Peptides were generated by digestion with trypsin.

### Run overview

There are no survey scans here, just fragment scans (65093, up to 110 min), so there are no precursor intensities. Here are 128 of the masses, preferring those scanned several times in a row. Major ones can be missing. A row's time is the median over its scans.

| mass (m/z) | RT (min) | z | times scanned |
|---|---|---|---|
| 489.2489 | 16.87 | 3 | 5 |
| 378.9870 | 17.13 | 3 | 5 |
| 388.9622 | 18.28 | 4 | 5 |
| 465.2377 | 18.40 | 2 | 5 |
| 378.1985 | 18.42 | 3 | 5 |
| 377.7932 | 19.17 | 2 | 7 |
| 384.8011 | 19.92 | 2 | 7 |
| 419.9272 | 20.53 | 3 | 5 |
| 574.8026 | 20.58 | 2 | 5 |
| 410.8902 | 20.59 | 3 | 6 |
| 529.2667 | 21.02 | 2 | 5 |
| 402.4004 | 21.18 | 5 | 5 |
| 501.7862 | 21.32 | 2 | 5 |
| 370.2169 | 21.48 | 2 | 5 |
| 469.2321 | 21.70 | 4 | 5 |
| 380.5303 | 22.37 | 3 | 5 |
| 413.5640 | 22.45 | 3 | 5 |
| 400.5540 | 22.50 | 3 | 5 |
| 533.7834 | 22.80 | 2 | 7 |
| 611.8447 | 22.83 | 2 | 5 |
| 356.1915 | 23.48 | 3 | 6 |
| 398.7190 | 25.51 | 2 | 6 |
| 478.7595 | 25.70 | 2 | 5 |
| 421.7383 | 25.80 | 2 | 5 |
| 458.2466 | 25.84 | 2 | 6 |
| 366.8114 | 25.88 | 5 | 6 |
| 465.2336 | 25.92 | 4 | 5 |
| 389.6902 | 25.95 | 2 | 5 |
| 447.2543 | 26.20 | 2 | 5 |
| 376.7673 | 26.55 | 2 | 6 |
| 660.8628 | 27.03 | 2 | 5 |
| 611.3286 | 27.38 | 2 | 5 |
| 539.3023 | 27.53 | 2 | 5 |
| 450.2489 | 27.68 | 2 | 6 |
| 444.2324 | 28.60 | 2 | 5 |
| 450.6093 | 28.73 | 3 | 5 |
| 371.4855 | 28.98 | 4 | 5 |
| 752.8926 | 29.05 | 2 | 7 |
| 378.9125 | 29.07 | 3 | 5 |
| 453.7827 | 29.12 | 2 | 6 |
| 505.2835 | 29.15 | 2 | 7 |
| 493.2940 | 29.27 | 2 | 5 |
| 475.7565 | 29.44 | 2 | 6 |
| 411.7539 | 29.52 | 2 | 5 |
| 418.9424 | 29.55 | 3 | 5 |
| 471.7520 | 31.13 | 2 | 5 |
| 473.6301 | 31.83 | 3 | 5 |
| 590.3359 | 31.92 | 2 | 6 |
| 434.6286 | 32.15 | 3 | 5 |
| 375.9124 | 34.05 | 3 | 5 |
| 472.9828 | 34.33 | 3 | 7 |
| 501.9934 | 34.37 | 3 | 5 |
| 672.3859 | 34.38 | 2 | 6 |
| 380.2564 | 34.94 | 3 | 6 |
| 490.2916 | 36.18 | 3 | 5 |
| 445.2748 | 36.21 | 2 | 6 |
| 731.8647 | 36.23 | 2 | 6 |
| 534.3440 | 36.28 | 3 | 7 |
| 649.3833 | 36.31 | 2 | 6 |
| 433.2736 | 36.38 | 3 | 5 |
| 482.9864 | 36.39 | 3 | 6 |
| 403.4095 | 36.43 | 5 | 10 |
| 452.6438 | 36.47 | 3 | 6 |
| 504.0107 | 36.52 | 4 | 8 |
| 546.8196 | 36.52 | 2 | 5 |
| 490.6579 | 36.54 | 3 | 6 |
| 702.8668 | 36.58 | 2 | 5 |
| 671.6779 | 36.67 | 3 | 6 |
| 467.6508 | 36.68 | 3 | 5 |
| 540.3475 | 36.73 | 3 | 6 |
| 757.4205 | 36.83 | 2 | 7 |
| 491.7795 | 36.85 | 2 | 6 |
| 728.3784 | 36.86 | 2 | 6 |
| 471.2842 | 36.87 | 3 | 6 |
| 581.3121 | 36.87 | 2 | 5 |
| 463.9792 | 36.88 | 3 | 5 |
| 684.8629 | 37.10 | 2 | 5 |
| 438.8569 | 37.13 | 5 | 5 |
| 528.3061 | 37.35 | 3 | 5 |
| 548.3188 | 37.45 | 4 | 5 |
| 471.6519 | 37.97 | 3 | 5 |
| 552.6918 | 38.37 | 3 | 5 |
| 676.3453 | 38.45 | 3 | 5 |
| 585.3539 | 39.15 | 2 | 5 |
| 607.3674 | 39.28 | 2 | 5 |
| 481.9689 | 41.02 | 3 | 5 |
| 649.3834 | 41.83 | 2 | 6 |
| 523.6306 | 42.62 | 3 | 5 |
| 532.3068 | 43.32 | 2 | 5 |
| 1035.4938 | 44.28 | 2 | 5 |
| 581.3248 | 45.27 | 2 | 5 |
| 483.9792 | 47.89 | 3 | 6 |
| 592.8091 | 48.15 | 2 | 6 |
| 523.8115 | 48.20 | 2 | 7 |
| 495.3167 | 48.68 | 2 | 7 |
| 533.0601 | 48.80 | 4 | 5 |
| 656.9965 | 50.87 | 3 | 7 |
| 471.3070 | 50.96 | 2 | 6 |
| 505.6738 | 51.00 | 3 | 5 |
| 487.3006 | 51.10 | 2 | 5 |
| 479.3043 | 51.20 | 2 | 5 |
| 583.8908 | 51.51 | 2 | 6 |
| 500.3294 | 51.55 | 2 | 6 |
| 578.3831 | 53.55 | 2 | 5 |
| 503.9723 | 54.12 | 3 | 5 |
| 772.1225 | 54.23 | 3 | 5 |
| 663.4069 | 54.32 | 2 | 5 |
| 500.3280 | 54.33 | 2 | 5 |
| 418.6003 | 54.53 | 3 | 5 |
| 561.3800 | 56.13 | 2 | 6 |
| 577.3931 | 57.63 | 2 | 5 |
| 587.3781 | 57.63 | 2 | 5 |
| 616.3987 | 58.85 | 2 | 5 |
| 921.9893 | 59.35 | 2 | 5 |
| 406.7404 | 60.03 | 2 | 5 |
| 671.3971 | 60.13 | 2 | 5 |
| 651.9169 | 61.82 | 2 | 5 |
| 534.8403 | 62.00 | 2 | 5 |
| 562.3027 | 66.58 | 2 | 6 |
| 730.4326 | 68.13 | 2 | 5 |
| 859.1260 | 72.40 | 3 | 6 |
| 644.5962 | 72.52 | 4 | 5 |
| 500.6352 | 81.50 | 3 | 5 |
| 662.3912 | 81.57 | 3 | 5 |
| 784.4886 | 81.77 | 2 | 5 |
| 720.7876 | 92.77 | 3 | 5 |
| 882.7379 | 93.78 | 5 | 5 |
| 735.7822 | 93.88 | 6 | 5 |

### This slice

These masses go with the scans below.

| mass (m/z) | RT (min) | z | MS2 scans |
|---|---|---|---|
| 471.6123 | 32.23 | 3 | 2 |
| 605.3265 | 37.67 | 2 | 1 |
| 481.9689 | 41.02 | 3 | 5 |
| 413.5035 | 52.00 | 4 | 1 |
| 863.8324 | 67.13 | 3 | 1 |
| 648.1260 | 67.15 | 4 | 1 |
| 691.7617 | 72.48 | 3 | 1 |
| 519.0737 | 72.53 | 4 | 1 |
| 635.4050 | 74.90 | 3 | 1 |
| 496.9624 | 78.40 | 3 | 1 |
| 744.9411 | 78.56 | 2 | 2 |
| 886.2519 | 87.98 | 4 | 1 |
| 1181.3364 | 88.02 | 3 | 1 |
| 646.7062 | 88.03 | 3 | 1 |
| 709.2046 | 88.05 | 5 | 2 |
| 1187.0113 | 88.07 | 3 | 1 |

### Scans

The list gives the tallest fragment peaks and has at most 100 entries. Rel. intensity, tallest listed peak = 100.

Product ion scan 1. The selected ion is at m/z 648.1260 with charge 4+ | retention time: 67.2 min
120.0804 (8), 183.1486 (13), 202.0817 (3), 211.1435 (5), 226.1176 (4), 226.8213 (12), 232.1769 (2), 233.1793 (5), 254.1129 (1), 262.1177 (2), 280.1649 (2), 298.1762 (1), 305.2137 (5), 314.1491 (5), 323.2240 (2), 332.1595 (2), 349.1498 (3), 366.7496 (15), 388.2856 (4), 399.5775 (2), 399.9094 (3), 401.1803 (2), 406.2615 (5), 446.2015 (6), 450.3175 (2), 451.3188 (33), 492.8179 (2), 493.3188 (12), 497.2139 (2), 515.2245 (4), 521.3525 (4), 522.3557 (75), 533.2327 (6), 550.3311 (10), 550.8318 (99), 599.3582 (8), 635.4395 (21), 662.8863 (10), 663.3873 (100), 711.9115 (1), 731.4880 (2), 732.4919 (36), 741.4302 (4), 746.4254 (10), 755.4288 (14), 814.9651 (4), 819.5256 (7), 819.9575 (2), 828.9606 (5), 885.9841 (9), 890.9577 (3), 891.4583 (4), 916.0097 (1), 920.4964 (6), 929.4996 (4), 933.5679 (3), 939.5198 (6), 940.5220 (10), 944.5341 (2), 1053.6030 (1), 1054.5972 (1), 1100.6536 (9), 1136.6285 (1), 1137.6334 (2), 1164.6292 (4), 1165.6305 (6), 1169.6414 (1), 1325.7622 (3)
Peaks accounted for: 451.3188 -> y1 +K[TMTpro] | 522.3557 -> y2 +A | 635.4395 -> y3 +I | 732.4919 -> y4 +P | 366.7496 -> y4^2+ | 819.5256 -> y5 +S | 933.5679 -> y6 +N | 406.2615 -> b1 +[TMTpro]-T | 493.3188 -> b3^2+ +FK[TMTpro] | 1100.6536 -> b4 +D | 550.8318 -> b4^2+ | 599.3582 -> b5^2+ +P | 1325.7622 -> b6 +Q | 663.3873 -> b6^2+ | 711.9115 -> b7^2+ +P | 755.4288 -> b8^2+ +S | 828.9606 -> b9^2+ +F | 885.9841 -> b10^2+ +N | 929.4996 -> b11^2+ +S | 746.4254 -> b8-H2O^2+ | 819.9575 -> b9-H2O^2+ | 920.4964 -> b11-H2O^2+ | 183.1486 -> PI-CO internal | 202.0817 -> NS internal | 211.1435 -> PI internal | 226.1176 -> PQ internal | 262.1177 -> FN internal | 280.1649 -> SPI-H2O internal | 298.1762 -> SPI internal | 314.1491 -> PSF-H2O internal | 332.1595 -> PSF internal | 349.1498 -> SFN internal | 446.2015 -> PSFN internal | 533.2327 -> PSFNS internal | 120.0804 -> immonium F | 305.2137 -> cleaved tag
Top hit: [TMTpro]-TFK[TMTpro]DPQPSFNSPIAK[TMTpro]
Probability correct: 0.99
Could also be: none

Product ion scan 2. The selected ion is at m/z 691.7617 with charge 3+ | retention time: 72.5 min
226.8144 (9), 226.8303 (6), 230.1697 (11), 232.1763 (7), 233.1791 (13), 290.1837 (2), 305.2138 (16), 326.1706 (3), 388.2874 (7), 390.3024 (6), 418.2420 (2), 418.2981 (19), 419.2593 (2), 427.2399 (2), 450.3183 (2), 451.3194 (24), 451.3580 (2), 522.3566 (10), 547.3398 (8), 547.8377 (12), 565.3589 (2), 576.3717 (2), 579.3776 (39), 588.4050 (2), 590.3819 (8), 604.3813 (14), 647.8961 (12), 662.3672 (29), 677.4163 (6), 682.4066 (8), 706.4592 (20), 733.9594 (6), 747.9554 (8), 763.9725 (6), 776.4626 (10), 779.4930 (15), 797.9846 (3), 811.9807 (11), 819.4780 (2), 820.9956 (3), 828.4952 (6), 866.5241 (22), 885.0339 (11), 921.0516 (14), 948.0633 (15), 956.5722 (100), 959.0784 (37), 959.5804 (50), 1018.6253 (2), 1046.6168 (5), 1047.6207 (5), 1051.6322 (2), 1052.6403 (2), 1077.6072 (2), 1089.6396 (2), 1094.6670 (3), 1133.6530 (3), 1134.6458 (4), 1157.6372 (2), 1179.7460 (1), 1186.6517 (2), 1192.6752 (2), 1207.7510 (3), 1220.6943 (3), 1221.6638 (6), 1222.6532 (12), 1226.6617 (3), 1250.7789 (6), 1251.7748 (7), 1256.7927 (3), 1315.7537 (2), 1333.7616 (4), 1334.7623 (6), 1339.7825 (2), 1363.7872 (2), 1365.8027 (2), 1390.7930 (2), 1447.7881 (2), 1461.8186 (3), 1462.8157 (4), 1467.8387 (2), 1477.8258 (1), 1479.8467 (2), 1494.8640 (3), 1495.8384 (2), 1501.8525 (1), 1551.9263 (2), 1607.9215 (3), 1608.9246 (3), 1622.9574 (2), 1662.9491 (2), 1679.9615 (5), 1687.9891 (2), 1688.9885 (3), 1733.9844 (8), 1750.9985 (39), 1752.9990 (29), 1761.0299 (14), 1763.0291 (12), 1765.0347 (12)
Peaks accounted for: 451.3194 -> y1 +K[TMTpro] | 522.3566 -> y2 +A | 579.3776 -> y3 +G | 779.4930 -> y5 +SL | 866.5241 -> y6 +S | 706.4592 -> y8^2+ +K[TMTpro]L | 763.9725 -> y9^2+ +D | 828.4952 -> y10^2+ +E | 418.2981 -> b1 +[TMTpro]-L | 547.3398 -> b2 +E | 662.3672 -> b3 +D | 1094.6670 -> b4 +K[TMTpro] | 547.8377 -> b4^2+ | 1207.7510 -> b5 +L | 604.3813 -> b5^2+ | 647.8961 -> b6^2+ +S | 747.9554 -> b8^2+ +SL | 1551.9263 -> b9 +G | 776.4626 -> b9^2+ | 1622.9574 -> b10 +A | 811.9807 -> b10^2+ | 682.4066 -> b7-H2O^2+ | 390.3024 -> a1 | 305.2138 -> cleaved tag
Top hit: [TMTpro]-LEDK[TMTpro]LSSLGAK[TMTpro]
Probability correct: 0.99
Could also be: none

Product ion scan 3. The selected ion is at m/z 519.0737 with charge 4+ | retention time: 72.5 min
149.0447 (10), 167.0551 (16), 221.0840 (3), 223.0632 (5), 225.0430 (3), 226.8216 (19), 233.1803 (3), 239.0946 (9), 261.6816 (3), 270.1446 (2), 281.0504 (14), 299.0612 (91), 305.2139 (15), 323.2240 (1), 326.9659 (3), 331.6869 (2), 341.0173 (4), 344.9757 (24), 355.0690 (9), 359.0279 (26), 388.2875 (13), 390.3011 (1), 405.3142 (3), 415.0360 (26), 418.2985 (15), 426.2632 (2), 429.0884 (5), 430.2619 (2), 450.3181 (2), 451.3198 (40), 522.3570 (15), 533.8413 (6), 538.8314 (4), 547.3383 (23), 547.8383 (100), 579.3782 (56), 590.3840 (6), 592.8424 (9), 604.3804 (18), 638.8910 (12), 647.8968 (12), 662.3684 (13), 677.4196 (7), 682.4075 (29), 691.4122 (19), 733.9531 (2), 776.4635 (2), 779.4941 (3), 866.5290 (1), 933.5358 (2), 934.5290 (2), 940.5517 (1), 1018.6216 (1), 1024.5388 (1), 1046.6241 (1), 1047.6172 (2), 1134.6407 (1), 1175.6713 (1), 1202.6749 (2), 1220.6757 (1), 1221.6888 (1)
The same neutral mass as scan 2, in a different charge state and at about the same time. The peaks in common include scan 2's b5^2+, b6^2+, b9^2+, y1, y2, y3, y5 and y6.
Peaks accounted for: 451.3198 -> y1 +K[TMTpro] | 522.3570 -> y2 +A | 261.6816 -> y2^2+ | 579.3782 -> y3 +G | 779.4941 -> y5 +SL | 866.5290 -> y6 +S | 418.2985 -> b1 +[TMTpro]-L | 547.3383 -> b2 +E | 662.3684 -> b3 +D | 547.8383 -> b4^2+ +K[TMTpro] | 604.3804 -> b5^2+ +L | 647.8968 -> b6^2+ +S | 691.4122 -> b7^2+ +S | 776.4635 -> b9^2+ +LG | 538.8314 -> b4-H2O^2+ | 638.8910 -> b6-H2O^2+ | 682.4075 -> b7-H2O^2+ | 390.3011 -> a1 | 305.2139 -> cleaved tag
Top hit: [TMTpro]-LEDK[TMTpro]LSSLGAK[TMTpro]
Probability correct: 0.99
Could also be: none

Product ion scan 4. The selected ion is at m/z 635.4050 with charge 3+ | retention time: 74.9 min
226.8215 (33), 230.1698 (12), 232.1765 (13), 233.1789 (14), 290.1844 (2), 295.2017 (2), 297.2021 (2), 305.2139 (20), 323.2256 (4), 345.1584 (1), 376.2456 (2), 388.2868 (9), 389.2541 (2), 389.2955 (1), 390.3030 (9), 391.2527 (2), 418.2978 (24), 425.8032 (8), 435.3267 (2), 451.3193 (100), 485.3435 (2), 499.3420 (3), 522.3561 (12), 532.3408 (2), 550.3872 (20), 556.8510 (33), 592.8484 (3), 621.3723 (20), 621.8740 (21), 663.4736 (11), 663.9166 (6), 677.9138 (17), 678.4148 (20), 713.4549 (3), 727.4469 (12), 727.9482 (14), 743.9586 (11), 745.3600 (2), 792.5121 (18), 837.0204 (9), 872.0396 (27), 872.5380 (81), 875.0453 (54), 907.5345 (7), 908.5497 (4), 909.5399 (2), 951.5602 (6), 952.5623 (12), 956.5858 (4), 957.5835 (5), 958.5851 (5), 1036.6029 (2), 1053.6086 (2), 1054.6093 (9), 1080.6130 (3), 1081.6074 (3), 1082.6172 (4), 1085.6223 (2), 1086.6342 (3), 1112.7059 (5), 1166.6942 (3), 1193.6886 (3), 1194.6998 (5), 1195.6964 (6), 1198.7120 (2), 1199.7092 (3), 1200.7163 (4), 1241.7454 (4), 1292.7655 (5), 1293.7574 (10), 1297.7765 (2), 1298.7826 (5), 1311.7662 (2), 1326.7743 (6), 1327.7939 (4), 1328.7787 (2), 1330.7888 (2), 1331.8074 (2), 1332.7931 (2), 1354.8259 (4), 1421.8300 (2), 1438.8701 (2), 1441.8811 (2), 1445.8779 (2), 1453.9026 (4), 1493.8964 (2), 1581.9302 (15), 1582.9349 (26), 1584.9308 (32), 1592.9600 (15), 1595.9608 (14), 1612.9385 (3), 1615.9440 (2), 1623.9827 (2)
Peaks accounted for: 451.3193 -> y1 +K[TMTpro] | 550.3872 -> y2 +V | 663.4736 -> y3 +L | 792.5121 -> y4 +E | 907.5345 -> y5 +D | 1054.6093 -> y6 +F | 743.9586 -> y7^2+ +K[TMTpro] | 418.2978 -> b1 +[TMTpro]-I | 425.8032 -> b2^2+ +K[TMTpro] | 499.3420 -> b3^2+ +F | 556.8510 -> b4^2+ +D | 1241.7454 -> b5 +E | 621.3723 -> b5^2+ | 1354.8259 -> b6 +L | 677.9138 -> b6^2+ | 727.4469 -> b7^2+ +V | 1036.6029 -> y6-H2O | 390.3030 -> a1 | 305.2139 -> cleaved tag | 621.8740 -> b5^2+ isotope | 678.4148 -> b6^2+ isotope | 727.9482 -> b7^2+ isotope
Top hit: [TMTpro]-IK[TMTpro]FDELVK[TMTpro]
Probability correct: 0.99
Could also be: none

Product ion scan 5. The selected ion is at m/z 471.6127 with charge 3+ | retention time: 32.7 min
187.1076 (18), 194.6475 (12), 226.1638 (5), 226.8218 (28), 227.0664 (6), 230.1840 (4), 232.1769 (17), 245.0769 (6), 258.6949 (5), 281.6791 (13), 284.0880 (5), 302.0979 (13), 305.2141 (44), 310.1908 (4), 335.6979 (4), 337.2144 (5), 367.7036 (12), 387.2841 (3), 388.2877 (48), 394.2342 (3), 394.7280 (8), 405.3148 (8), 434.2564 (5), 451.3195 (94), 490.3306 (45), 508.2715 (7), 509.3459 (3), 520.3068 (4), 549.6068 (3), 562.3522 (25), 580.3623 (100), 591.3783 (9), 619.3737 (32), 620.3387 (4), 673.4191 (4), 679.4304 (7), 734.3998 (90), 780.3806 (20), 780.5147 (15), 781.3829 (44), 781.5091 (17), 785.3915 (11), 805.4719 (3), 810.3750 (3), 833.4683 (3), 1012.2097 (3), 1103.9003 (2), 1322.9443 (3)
Peaks accounted for: 451.3195 -> y1 +K[TMTpro] | 226.1638 -> y1^2+ | 580.3623 -> y2 +E | 679.4304 -> y3 +V | 490.3306 -> b2 +K[TMTpro]G | 619.3737 -> b3 +E | 310.1908 -> b3^2+ | 734.3998 -> b4 +D | 367.7036 -> b4^2+ | 833.4683 -> b5 +V | 562.3522 -> y2-H2O | 281.6791 -> y2-H2O^2+ | 405.3148 -> a1 | 591.3783 -> a3 | 805.4719 -> a5 | 227.0664 -> ED-H2O internal | 245.0769 -> ED internal | 284.0880 -> GED-H2O internal | 302.0979 -> GED internal | 305.2141 -> cleaved tag
Top hit: K[TMTpro]GEDVEK[TMTpro]
Probability correct: 0.70
Could also be: other (confidence 0.30)

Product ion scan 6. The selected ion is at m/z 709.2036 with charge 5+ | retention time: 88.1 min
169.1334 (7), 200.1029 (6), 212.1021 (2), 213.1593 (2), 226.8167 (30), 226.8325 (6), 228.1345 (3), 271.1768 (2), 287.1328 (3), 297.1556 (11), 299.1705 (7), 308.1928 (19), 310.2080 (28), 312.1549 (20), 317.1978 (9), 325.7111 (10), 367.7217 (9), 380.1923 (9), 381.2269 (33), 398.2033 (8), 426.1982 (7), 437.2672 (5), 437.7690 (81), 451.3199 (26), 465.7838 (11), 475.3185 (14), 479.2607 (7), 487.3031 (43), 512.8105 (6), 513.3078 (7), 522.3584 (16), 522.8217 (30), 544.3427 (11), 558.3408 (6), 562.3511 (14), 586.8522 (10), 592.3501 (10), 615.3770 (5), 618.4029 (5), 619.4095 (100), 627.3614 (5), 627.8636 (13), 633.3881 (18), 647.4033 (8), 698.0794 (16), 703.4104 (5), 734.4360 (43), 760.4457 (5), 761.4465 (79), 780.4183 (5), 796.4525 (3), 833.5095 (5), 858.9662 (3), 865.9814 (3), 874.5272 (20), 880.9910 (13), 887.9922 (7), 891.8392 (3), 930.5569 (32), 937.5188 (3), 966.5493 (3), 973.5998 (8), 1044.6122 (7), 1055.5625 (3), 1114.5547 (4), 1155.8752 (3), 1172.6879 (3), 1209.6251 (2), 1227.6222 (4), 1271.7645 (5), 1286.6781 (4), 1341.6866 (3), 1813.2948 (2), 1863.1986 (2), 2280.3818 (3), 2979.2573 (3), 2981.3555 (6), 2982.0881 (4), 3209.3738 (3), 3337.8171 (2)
Peaks accounted for: 451.3199 -> y1 +K[TMTpro] | 522.3584 -> y2 +A | 619.4095 -> y3 +P | 310.2080 -> y3^2+ | 734.4360 -> y4 +D | 367.7217 -> y4^2+ | 833.5095 -> y5 +V | 930.5569 -> y6 +P | 465.7838 -> y6^2+ | 887.9922 -> y15^2+ | 937.5188 -> y16^2+ +V | 475.3185 -> b2 +[TMTpro]-AV | 562.3511 -> b3 +S | 633.3881 -> b4 +A | 761.4465 -> b5 +Q | 874.5272 -> b6 +L | 973.5998 -> b7 +V | 1172.6879 -> b10 +AAG | 1271.7645 -> b11 +V | 544.3427 -> b3-H2O | 615.3770 -> b4-H2O | 200.1029 -> AQ internal | 212.1021 -> NP internal | 213.1593 -> LV internal | 228.1345 -> LN internal | 287.1328 -> SAQ internal | 297.1556 -> PAQ internal | 299.1705 -> ALN internal | 312.1549 -> PVD internal | 398.2033 -> PAQT internal | 426.1982 -> NPVD internal
Top hit: [TMTpro]-AVSAQLVAAGVPAQTVTSIGMGALNPVDPAK[TMTpro]
Probability correct: 0.99
Could also be: none

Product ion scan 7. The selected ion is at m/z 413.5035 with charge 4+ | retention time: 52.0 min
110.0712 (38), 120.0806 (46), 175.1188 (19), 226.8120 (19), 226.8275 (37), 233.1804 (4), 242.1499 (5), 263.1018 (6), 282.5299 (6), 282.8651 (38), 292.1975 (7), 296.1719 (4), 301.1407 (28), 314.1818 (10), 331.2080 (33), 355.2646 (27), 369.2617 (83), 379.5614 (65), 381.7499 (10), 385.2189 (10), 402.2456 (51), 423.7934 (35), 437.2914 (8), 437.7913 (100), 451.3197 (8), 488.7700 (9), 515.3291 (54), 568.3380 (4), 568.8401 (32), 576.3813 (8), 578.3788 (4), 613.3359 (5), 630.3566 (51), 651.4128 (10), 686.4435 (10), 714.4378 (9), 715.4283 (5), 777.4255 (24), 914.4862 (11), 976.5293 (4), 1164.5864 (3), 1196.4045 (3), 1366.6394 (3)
Peaks accounted for: 175.1188 -> y1 +R | 331.2080 -> y3 +GV | 402.2456 -> y4 +A | 515.3291 -> y5 +L | 630.3566 -> y6 +D | 777.4255 -> y7 +F | 914.4862 -> y8 +H | 369.2617 -> b1^2+ +[TMTpro]-K[TMTpro] | 437.7913 -> b2^2+ +H | 292.1975 -> b2^3+ | 568.8401 -> b4^2+ +FD | 379.5614 -> b4^3+ | 314.1818 -> y3-NH3 | 385.2189 -> y4-NH3 | 613.3359 -> y6-NH3 | 242.1499 -> LAG internal | 263.1018 -> FD internal | 110.0712 -> immonium H | 120.0806 -> immonium F
Top hit: [TMTpro]-K[TMTpro]HFDLAGVR
Probability correct: 0.99
Could also be: none

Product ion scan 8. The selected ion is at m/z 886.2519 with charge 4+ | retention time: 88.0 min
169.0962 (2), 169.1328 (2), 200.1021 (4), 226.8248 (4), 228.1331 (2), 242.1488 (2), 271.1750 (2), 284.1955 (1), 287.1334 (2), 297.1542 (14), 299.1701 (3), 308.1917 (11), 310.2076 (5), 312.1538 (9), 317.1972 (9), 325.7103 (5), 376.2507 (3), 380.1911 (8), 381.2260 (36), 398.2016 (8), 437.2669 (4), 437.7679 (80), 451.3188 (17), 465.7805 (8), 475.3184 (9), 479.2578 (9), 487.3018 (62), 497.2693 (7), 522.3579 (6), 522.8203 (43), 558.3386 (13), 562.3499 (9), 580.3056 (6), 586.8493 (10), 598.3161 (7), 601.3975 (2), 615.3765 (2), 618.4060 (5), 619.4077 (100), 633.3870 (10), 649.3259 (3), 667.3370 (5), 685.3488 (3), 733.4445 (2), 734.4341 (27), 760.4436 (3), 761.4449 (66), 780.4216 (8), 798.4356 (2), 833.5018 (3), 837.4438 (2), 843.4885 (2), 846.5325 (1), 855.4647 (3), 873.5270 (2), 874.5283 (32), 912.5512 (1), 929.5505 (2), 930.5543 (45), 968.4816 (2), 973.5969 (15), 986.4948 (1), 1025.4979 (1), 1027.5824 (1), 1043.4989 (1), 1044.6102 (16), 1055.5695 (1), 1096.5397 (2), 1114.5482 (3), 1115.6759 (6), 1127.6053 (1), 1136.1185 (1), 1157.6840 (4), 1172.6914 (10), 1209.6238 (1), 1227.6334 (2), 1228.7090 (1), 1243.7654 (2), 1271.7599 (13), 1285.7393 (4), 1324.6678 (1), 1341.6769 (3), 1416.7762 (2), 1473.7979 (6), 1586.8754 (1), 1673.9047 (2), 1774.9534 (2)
Same neutral mass as scan 6, in a different charge state and at about the same time. The peaks in common include scan 6's y1, y2, y3, y3^2+, y4, y5, y6 and y6^2+.
Peaks accounted for: 451.3188 -> y1 +K[TMTpro] | 522.3579 -> y2 +A | 619.4077 -> y3 +P | 310.2076 -> y3^2+ | 734.4341 -> y4 +D | 833.5018 -> y5 +V | 930.5543 -> y6 +P | 465.7805 -> y6^2+ | 1157.6840 -> y8 +LN | 1228.7090 -> y9 +A | 1285.7393 -> y10 +G | 1416.7762 -> y11 +M | 1473.7979 -> y12 +G | 1586.8754 -> y13 +I | 1673.9047 -> y14 +S | 1774.9534 -> y15 +T | 1136.1185 -> y20^2+ | 376.2507 -> b1 +[TMTpro]-A | 475.3184 -> b2 +V | 562.3499 -> b3 +S | 633.3870 -> b4 +A | 761.4449 -> b5 +Q | 874.5283 -> b6 +L | 973.5969 -> b7 +V | 1115.6759 -> b9 +AA | 1172.6914 -> b10 +G | 1271.7599 -> b11 +V | 601.3975 -> y3-H2O | 912.5512 -> y6-H2O | 1127.6053 -> y20-NH3^2+ | 615.3765 -> b4-H2O | 846.5325 -> a6 | 1243.7654 -> a11 | 169.0962 -> PA internal | 200.1021 -> AQ internal | 228.1331 -> LN internal | 242.1488 -> QL internal | 284.1955 -> LVA internal | 287.1334 -> SAQ internal | 297.1542 -> PAQ internal | 299.1701 -> ALN internal | 312.1538 -> PVD internal | 398.2016 -> PAQT internal | 497.2693 -> PAQTV internal | 598.3161 -> PAQTVT internal
Top hit: [TMTpro]-AVSAQLVAAGVPAQTVTSIGMGALNPVDPAK[TMTpro]
Probability correct: 0.99
Could also be: none

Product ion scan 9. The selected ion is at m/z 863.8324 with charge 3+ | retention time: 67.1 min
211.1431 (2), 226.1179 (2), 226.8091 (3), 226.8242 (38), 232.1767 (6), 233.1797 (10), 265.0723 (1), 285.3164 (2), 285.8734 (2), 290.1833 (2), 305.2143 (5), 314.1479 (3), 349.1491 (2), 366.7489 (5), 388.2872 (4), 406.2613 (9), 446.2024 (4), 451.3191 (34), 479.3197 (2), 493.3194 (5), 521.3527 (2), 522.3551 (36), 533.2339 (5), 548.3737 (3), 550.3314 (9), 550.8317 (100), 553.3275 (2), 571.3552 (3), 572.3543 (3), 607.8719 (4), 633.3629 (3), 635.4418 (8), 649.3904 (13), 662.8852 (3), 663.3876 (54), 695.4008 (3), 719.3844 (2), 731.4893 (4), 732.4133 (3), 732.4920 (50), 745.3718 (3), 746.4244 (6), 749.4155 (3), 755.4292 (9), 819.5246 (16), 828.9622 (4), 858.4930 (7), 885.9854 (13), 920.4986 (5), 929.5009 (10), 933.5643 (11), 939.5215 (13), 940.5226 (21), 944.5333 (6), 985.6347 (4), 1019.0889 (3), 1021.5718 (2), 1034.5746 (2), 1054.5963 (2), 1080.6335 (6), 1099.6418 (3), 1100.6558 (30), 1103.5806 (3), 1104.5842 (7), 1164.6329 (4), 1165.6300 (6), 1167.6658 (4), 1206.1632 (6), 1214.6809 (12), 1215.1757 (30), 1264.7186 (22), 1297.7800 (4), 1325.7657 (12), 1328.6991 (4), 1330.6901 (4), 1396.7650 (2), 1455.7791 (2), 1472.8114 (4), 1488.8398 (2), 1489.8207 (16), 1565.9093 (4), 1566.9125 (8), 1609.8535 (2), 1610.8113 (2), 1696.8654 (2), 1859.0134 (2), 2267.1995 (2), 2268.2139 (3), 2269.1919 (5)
The same neutral mass as scan 1, at another charge and at about the same time. The peaks in common include scan 1's b11^2+, y1, y2, y3, y4, y4^2+, y5 and y6.
Peaks accounted for: 451.3191 -> y1 +K[TMTpro] | 522.3551 -> y2 +A | 635.4418 -> y3 +I | 732.4920 -> y4 +P | 366.7489 -> y4^2+ | 819.5246 -> y5 +S | 933.5643 -> y6 +N | 1080.6335 -> y7 +F | 1167.6658 -> y8 +S | 1264.7186 -> y9 +P | 1489.8207 -> y11 +PQ | 1019.0889 -> y13^2+ +K[TMTpro]D | 406.2613 -> b1 +[TMTpro]-T | 553.3275 -> b2 +F | 985.6347 -> b3 +K[TMTpro] | 493.3194 -> b3^2+ | 1100.6558 -> b4 +D | 550.8317 -> b4^2+ | 1325.7657 -> b6 +PQ | 663.3876 -> b6^2+ | 755.4292 -> b8^2+ +PS | 828.9622 -> b9^2+ +F | 885.9854 -> b10^2+ +N | 929.5009 -> b11^2+ +S | 1034.5746 -> b13^2+ +PI | 1472.8114 -> y11-NH3 | 746.4244 -> b8-H2O^2+ | 920.4986 -> b11-H2O^2+ | 1297.7800 -> a6 | 211.1431 -> PI internal | 226.1179 -> PQ internal | 349.1491 -> SFN internal | 446.2024 -> PSFN internal | 533.2339 -> PSFNS internal | 695.4008 -> FK[TMTpro]D internal | 305.2143 -> cleaved tag
Top hit: [TMTpro]-TFK[TMTpro]DPQPSFNSPIAK[TMTpro]
Probability correct: 0.99
Could also be: none

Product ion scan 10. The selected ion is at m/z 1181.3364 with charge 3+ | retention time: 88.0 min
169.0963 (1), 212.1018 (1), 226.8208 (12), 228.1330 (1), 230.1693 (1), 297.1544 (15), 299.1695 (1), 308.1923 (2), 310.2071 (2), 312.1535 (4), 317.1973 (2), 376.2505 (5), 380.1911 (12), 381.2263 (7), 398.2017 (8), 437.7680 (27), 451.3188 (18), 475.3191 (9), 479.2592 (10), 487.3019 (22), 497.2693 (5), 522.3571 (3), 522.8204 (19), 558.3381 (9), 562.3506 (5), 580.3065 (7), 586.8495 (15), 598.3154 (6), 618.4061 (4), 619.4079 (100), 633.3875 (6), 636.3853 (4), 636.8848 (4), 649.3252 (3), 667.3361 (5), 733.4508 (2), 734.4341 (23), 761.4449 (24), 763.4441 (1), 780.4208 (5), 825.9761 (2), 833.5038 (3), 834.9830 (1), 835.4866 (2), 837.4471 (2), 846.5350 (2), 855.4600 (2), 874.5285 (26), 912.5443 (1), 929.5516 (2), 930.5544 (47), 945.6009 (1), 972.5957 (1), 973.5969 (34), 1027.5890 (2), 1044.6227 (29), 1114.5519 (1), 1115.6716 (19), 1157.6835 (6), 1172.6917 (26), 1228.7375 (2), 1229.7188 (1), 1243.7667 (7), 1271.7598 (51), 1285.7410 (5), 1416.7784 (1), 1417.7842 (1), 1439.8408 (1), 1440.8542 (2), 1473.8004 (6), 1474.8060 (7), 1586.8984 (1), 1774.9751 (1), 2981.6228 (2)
The same neutral mass as scan 6, at another charge and at about the same time. The peaks in common include that scan's b11, y1, y2, y3, y3^2+, y4, y5 and y6.
Peaks accounted for: 451.3188 -> y1 +K[TMTpro] | 522.3571 -> y2 +A | 619.4079 -> y3 +P | 310.2071 -> y3^2+ | 734.4341 -> y4 +D | 833.5038 -> y5 +V | 930.5544 -> y6 +P | 1157.6835 -> y8 +LN | 1285.7410 -> y10 +GA | 1416.7784 -> y11 +M | 1473.8004 -> y12 +G | 1586.8984 -> y13 +I | 1774.9751 -> y15 +TS | 376.2505 -> b1 +[TMTpro]-A | 475.3191 -> b2 +V | 562.3506 -> b3 +S | 633.3875 -> b4 +A | 761.4449 -> b5 +Q | 874.5285 -> b6 +L | 973.5969 -> b7 +V | 1115.6716 -> b9 +AA | 1172.6917 -> b10 +G | 1271.7598 -> b11 +V | 1439.8408 -> b13 +PA | 912.5443 -> y6-H2O | 733.4508 -> a5 | 846.5350 -> a6 | 945.6009 -> a7 | 1243.7667 -> a11 | 169.0963 -> PA internal | 212.1018 -> NP internal | 228.1330 -> LN internal | 297.1544 -> PAQ internal | 299.1695 -> ALN internal | 312.1535 -> PVD internal | 398.2017 -> PAQT internal | 497.2693 -> PAQTV internal | 598.3154 -> PAQTVT internal | 1417.7842 -> y11 isotope | 1440.8542 -> b13 isotope | 1474.8060 -> y12 isotope
Top hit: [TMTpro]-AVSAQLVAAGVPAQTVTSIGMGALNPVDPAK[TMTpro]
Probability correct: 0.99
Could also be: none

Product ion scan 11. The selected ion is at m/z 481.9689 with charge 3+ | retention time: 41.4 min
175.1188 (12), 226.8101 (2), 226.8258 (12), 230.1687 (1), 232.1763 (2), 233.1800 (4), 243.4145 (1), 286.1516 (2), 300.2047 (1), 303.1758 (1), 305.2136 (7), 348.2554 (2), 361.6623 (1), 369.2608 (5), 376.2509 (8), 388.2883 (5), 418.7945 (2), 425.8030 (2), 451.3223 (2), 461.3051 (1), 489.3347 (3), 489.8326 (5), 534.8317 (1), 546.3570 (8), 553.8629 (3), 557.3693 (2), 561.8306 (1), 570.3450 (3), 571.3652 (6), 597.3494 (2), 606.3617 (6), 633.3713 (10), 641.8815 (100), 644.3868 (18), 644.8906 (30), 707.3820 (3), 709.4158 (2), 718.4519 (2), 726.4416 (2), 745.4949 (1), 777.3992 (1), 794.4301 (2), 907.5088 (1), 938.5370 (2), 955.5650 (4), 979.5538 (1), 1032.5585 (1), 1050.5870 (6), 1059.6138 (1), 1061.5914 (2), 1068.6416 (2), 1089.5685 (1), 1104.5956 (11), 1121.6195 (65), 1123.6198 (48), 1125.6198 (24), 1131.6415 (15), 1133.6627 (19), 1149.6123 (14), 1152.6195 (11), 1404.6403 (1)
Peaks accounted for: 175.1188 -> y1 +R | 303.1758 -> y2 +Q | 955.5650 -> y5 +GYK[TMTpro] | 1068.6416 -> y6 +I | 534.8317 -> y6^2+ | 376.2509 -> b1 +[TMTpro]-A | 489.3347 -> b2 +I | 546.3570 -> b3 +G | 709.4158 -> b4 +Y | 571.3652 -> b5^2+ +K[TMTpro] | 286.1516 -> y2-NH3 | 718.4519 -> y3-NH3 | 938.5370 -> y5-NH3 | 348.2554 -> a1 | 305.2136 -> cleaved tag
Top hit: [TMTpro]-AIGYK[TMTpro]QR
Probability correct: 0.90
Could also be: none

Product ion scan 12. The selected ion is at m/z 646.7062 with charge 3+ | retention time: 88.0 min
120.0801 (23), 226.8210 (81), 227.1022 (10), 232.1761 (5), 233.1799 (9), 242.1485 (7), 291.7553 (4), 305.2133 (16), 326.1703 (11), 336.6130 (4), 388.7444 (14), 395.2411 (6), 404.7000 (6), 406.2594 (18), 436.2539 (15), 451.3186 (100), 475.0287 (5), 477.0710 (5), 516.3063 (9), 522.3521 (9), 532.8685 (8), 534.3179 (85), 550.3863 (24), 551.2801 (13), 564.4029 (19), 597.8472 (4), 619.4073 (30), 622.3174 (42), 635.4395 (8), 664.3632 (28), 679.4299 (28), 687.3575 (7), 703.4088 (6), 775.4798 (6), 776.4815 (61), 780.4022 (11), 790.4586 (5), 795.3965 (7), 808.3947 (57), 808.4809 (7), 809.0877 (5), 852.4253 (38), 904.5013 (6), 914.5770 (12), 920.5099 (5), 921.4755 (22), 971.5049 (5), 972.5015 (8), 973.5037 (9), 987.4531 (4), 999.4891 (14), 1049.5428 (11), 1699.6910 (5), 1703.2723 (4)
Peaks accounted for: 451.3186 -> y1 +K[TMTpro] | 550.3863 -> y2 +V | 679.4299 -> y3 +E | 776.4815 -> y4 +P | 388.7444 -> y4^2+ | 436.2539 -> b1 +[TMTpro]-M | 551.2801 -> b2 +D | 622.3174 -> b3 +A | 808.3947 -> b4 +W | 921.4755 -> b5 +L | 1049.5428 -> b6 +Q | 780.4022 -> a4 | 227.1022 -> PE internal | 242.1485 -> LQ internal | 326.1703 -> PEV internal | 305.2133 -> cleaved tag
Top hit: [TMTpro]-MDAWLQLPEVK[TMTpro]
Probability correct: 0.99
Could also be: none

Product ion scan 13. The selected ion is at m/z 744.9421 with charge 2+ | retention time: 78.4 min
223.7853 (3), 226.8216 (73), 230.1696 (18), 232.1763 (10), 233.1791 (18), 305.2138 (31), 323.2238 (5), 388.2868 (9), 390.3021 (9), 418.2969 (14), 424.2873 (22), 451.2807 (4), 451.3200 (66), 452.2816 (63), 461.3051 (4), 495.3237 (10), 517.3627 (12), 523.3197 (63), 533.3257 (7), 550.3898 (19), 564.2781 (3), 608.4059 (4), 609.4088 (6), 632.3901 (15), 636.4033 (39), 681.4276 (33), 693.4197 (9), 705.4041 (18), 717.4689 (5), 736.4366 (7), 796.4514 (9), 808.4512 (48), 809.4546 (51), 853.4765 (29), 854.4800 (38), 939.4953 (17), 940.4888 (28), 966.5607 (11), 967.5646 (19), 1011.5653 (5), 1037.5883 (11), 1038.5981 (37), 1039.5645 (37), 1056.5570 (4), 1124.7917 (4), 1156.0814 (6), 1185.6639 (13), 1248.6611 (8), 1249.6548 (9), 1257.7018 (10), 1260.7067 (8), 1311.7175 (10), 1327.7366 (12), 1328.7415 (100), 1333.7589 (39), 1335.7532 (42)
Peaks accounted for: 451.3200 -> y1 +K[TMTpro] | 550.3898 -> y2 +V | 681.4276 -> y3 +M | 796.4514 -> y4 +D | 853.4765 -> y5 +G | 966.5607 -> y6 +I | 1037.5883 -> y7 +A | 452.2816 -> b1 +[TMTpro]-F | 523.3197 -> b2 +A | 636.4033 -> b3 +I | 693.4197 -> b4 +G | 808.4512 -> b5 +D | 939.4953 -> b6 +M | 424.2873 -> a1 | 495.3237 -> a2 | 608.4059 -> a3 | 305.2138 -> cleaved tag
Top hit: [TMTpro]-FAIGDMVK[TMTpro]
Probability correct: 0.99
Could also be: none

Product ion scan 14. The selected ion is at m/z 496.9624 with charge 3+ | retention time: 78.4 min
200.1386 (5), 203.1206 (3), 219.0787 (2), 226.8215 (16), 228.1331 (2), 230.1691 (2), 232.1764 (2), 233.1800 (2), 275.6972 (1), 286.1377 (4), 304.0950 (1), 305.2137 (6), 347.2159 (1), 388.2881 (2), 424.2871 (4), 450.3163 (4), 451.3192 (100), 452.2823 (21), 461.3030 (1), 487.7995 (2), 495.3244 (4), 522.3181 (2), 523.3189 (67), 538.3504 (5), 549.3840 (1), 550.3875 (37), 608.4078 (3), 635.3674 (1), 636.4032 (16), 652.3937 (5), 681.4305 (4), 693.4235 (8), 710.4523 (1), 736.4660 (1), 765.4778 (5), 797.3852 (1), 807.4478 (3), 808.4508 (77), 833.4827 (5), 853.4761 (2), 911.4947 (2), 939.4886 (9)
The same neutral mass as scan 13, at another charge and at about the same time. Shared peaks include scan 13's b3, b4, b5, b6, y1, y2, y3 and y5.
Peaks accounted for: 451.3192 -> y1 +K[TMTpro] | 550.3875 -> y2 +V | 275.6972 -> y2^2+ | 681.4305 -> y3 +M | 853.4761 -> y5 +GD | 452.2823 -> b1 +[TMTpro]-F | 523.3189 -> b2 +A | 636.4032 -> b3 +I | 693.4235 -> b4 +G | 808.4508 -> b5 +D | 939.4886 -> b6 +M | 424.2871 -> a1 | 495.3244 -> a2 | 608.4078 -> a3 | 911.4947 -> a6 | 286.1377 -> IGD internal | 304.0950 -> GDM internal | 305.2137 -> cleaved tag
Top hit: [TMTpro]-FAIGDMVK[TMTpro]
Probability correct: 0.99
Could also be: none

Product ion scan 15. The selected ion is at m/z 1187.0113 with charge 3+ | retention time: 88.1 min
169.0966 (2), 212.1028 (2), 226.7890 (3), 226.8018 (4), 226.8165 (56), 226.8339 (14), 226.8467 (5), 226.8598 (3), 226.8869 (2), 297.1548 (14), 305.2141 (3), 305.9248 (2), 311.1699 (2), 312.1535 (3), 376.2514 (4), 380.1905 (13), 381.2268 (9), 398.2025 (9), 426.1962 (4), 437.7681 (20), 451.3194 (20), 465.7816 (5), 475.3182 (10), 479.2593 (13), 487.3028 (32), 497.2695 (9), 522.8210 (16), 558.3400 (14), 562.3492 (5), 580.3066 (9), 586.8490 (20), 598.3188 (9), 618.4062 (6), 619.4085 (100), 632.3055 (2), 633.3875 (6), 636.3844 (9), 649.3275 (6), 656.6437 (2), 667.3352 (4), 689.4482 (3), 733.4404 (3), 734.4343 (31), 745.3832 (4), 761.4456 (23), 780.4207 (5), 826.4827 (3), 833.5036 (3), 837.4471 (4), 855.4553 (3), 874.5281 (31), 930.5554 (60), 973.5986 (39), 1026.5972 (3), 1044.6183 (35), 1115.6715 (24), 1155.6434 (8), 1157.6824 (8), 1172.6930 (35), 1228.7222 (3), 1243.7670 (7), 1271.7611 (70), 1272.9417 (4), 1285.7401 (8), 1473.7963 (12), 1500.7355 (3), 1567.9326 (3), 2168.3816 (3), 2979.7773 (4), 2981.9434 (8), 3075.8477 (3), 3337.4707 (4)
Peaks accounted for: 451.3194 -> y1 +K[TMTpro] | 619.4085 -> y3 +PA | 734.4343 -> y4 +D | 833.5036 -> y5 +V | 930.5554 -> y6 +P | 465.7816 -> y6^2+ | 1157.6824 -> y8 +LN | 1228.7222 -> y9 +A | 1285.7401 -> y10 +G | 376.2514 -> b1 +[TMTpro]-A | 475.3182 -> b2 +V | 562.3492 -> b3 +S | 633.3875 -> b4 +A | 761.4456 -> b5 +Q | 874.5281 -> b6 +L | 973.5986 -> b7 +V | 1115.6715 -> b9 +AA | 1172.6930 -> b10 +G | 1271.7611 -> b11 +V | 1026.5972 -> y7-H2O | 1243.7670 -> a11 | 169.0966 -> PA internal | 212.1028 -> NP internal | 297.1548 -> PAQ internal | 311.1699 -> NPV internal | 312.1535 -> PVD internal | 398.2025 -> PAQT internal | 426.1962 -> NPVD internal | 497.2695 -> PAQTV internal | 598.3188 -> PAQTVT internal | 305.2141 -> cleaved tag
Top hit: [TMTpro]-AVSAQLVAAGVPAQTVTSIGM[Oxidation]GALNPVDPAK[TMTpro] as its M+1 isotope
Probability correct: 0.60
Could also be: [TMTpro]-AVSAQLVAAGVP[Oxidation]AQTVTSIGMGALNPVDPAK[TMTpro] as its M+1 isotope (confidence 0.30)

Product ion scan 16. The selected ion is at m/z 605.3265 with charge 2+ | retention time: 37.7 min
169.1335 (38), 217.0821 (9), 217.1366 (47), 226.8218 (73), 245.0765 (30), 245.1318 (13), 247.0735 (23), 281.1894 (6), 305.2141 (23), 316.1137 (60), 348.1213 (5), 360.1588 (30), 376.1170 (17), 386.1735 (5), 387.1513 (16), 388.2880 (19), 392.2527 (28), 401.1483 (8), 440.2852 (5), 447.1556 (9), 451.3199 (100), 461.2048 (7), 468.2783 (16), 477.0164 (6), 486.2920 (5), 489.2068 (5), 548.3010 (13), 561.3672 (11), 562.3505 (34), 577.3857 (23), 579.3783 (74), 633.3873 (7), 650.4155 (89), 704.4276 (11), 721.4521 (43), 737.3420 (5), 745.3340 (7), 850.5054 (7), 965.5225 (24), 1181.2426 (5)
Peaks accounted for: 451.3199 -> y1 +K[TMTpro] | 579.3783 -> y2 +Q | 650.4155 -> y3 +A | 721.4521 -> y4 +A | 965.5225 -> y6 +DE | 245.1318 -> b2 +LM | 360.1588 -> b3 +D | 561.3672 -> y2-H2O | 562.3505 -> y2-NH3 | 633.3873 -> y3-NH3 | 704.4276 -> y4-NH3 | 217.1366 -> a2 | 217.0821 -> DE-CO internal | 245.0765 -> DE internal | 247.0735 -> MD internal | 316.1137 -> DEA internal | 376.1170 -> MDE internal | 387.1513 -> DEAA internal | 447.1556 -> MDEA internal | 305.2141 -> cleaved tag
Top hit: LMDEAAQK[TMTpro]
Probability correct: 0.99
Could also be: none

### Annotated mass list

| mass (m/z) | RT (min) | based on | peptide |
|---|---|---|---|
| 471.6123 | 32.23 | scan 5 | K[TMTpro]GEDVEK[TMTpro] (uncertain) |
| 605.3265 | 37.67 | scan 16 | LMDEAAQK[TMTpro] |
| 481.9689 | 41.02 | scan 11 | [TMTpro]-AIGYK[TMTpro]QR |
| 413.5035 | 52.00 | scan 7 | [TMTpro]-K[TMTpro]HFDLAGVR |
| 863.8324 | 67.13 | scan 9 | [TMTpro]-TFK[TMTpro]DPQPSFNSPIAK[TMTpro] |
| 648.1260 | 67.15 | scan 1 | [TMTpro]-TFK[TMTpro]DPQPSFNSPIAK[TMTpro] |
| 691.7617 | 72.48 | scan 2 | [TMTpro]-LEDK[TMTpro]LSSLGAK[TMTpro] |
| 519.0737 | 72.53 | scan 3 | [TMTpro]-LEDK[TMTpro]LSSLGAK[TMTpro] |
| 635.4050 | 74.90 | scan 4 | [TMTpro]-IK[TMTpro]FDELVK[TMTpro] |
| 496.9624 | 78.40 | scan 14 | [TMTpro]-FAIGDMVK[TMTpro] |
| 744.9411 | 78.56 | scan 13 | [TMTpro]-FAIGDMVK[TMTpro] |
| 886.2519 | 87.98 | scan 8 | [TMTpro]-AVSAQLVAAGVPAQTVTSIGMGALNPVDPAK[TMTpro] |
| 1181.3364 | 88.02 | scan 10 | [TMTpro]-AVSAQLVAAGVPAQTVTSIGMGALNPVDPAK[TMTpro] |
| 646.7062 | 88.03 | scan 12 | [TMTpro]-MDAWLQLPEVK[TMTpro] |
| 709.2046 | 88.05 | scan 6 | [TMTpro]-AVSAQLVAAGVPAQTVTSIGMGALNPVDPAK[TMTpro] |
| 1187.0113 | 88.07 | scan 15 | [TMTpro]-AVSAQLVAAGVPAQTVTSIGM[Oxidation]GALNPVDPAK[TMTpro] as its M+1 isotope (site uncertain) |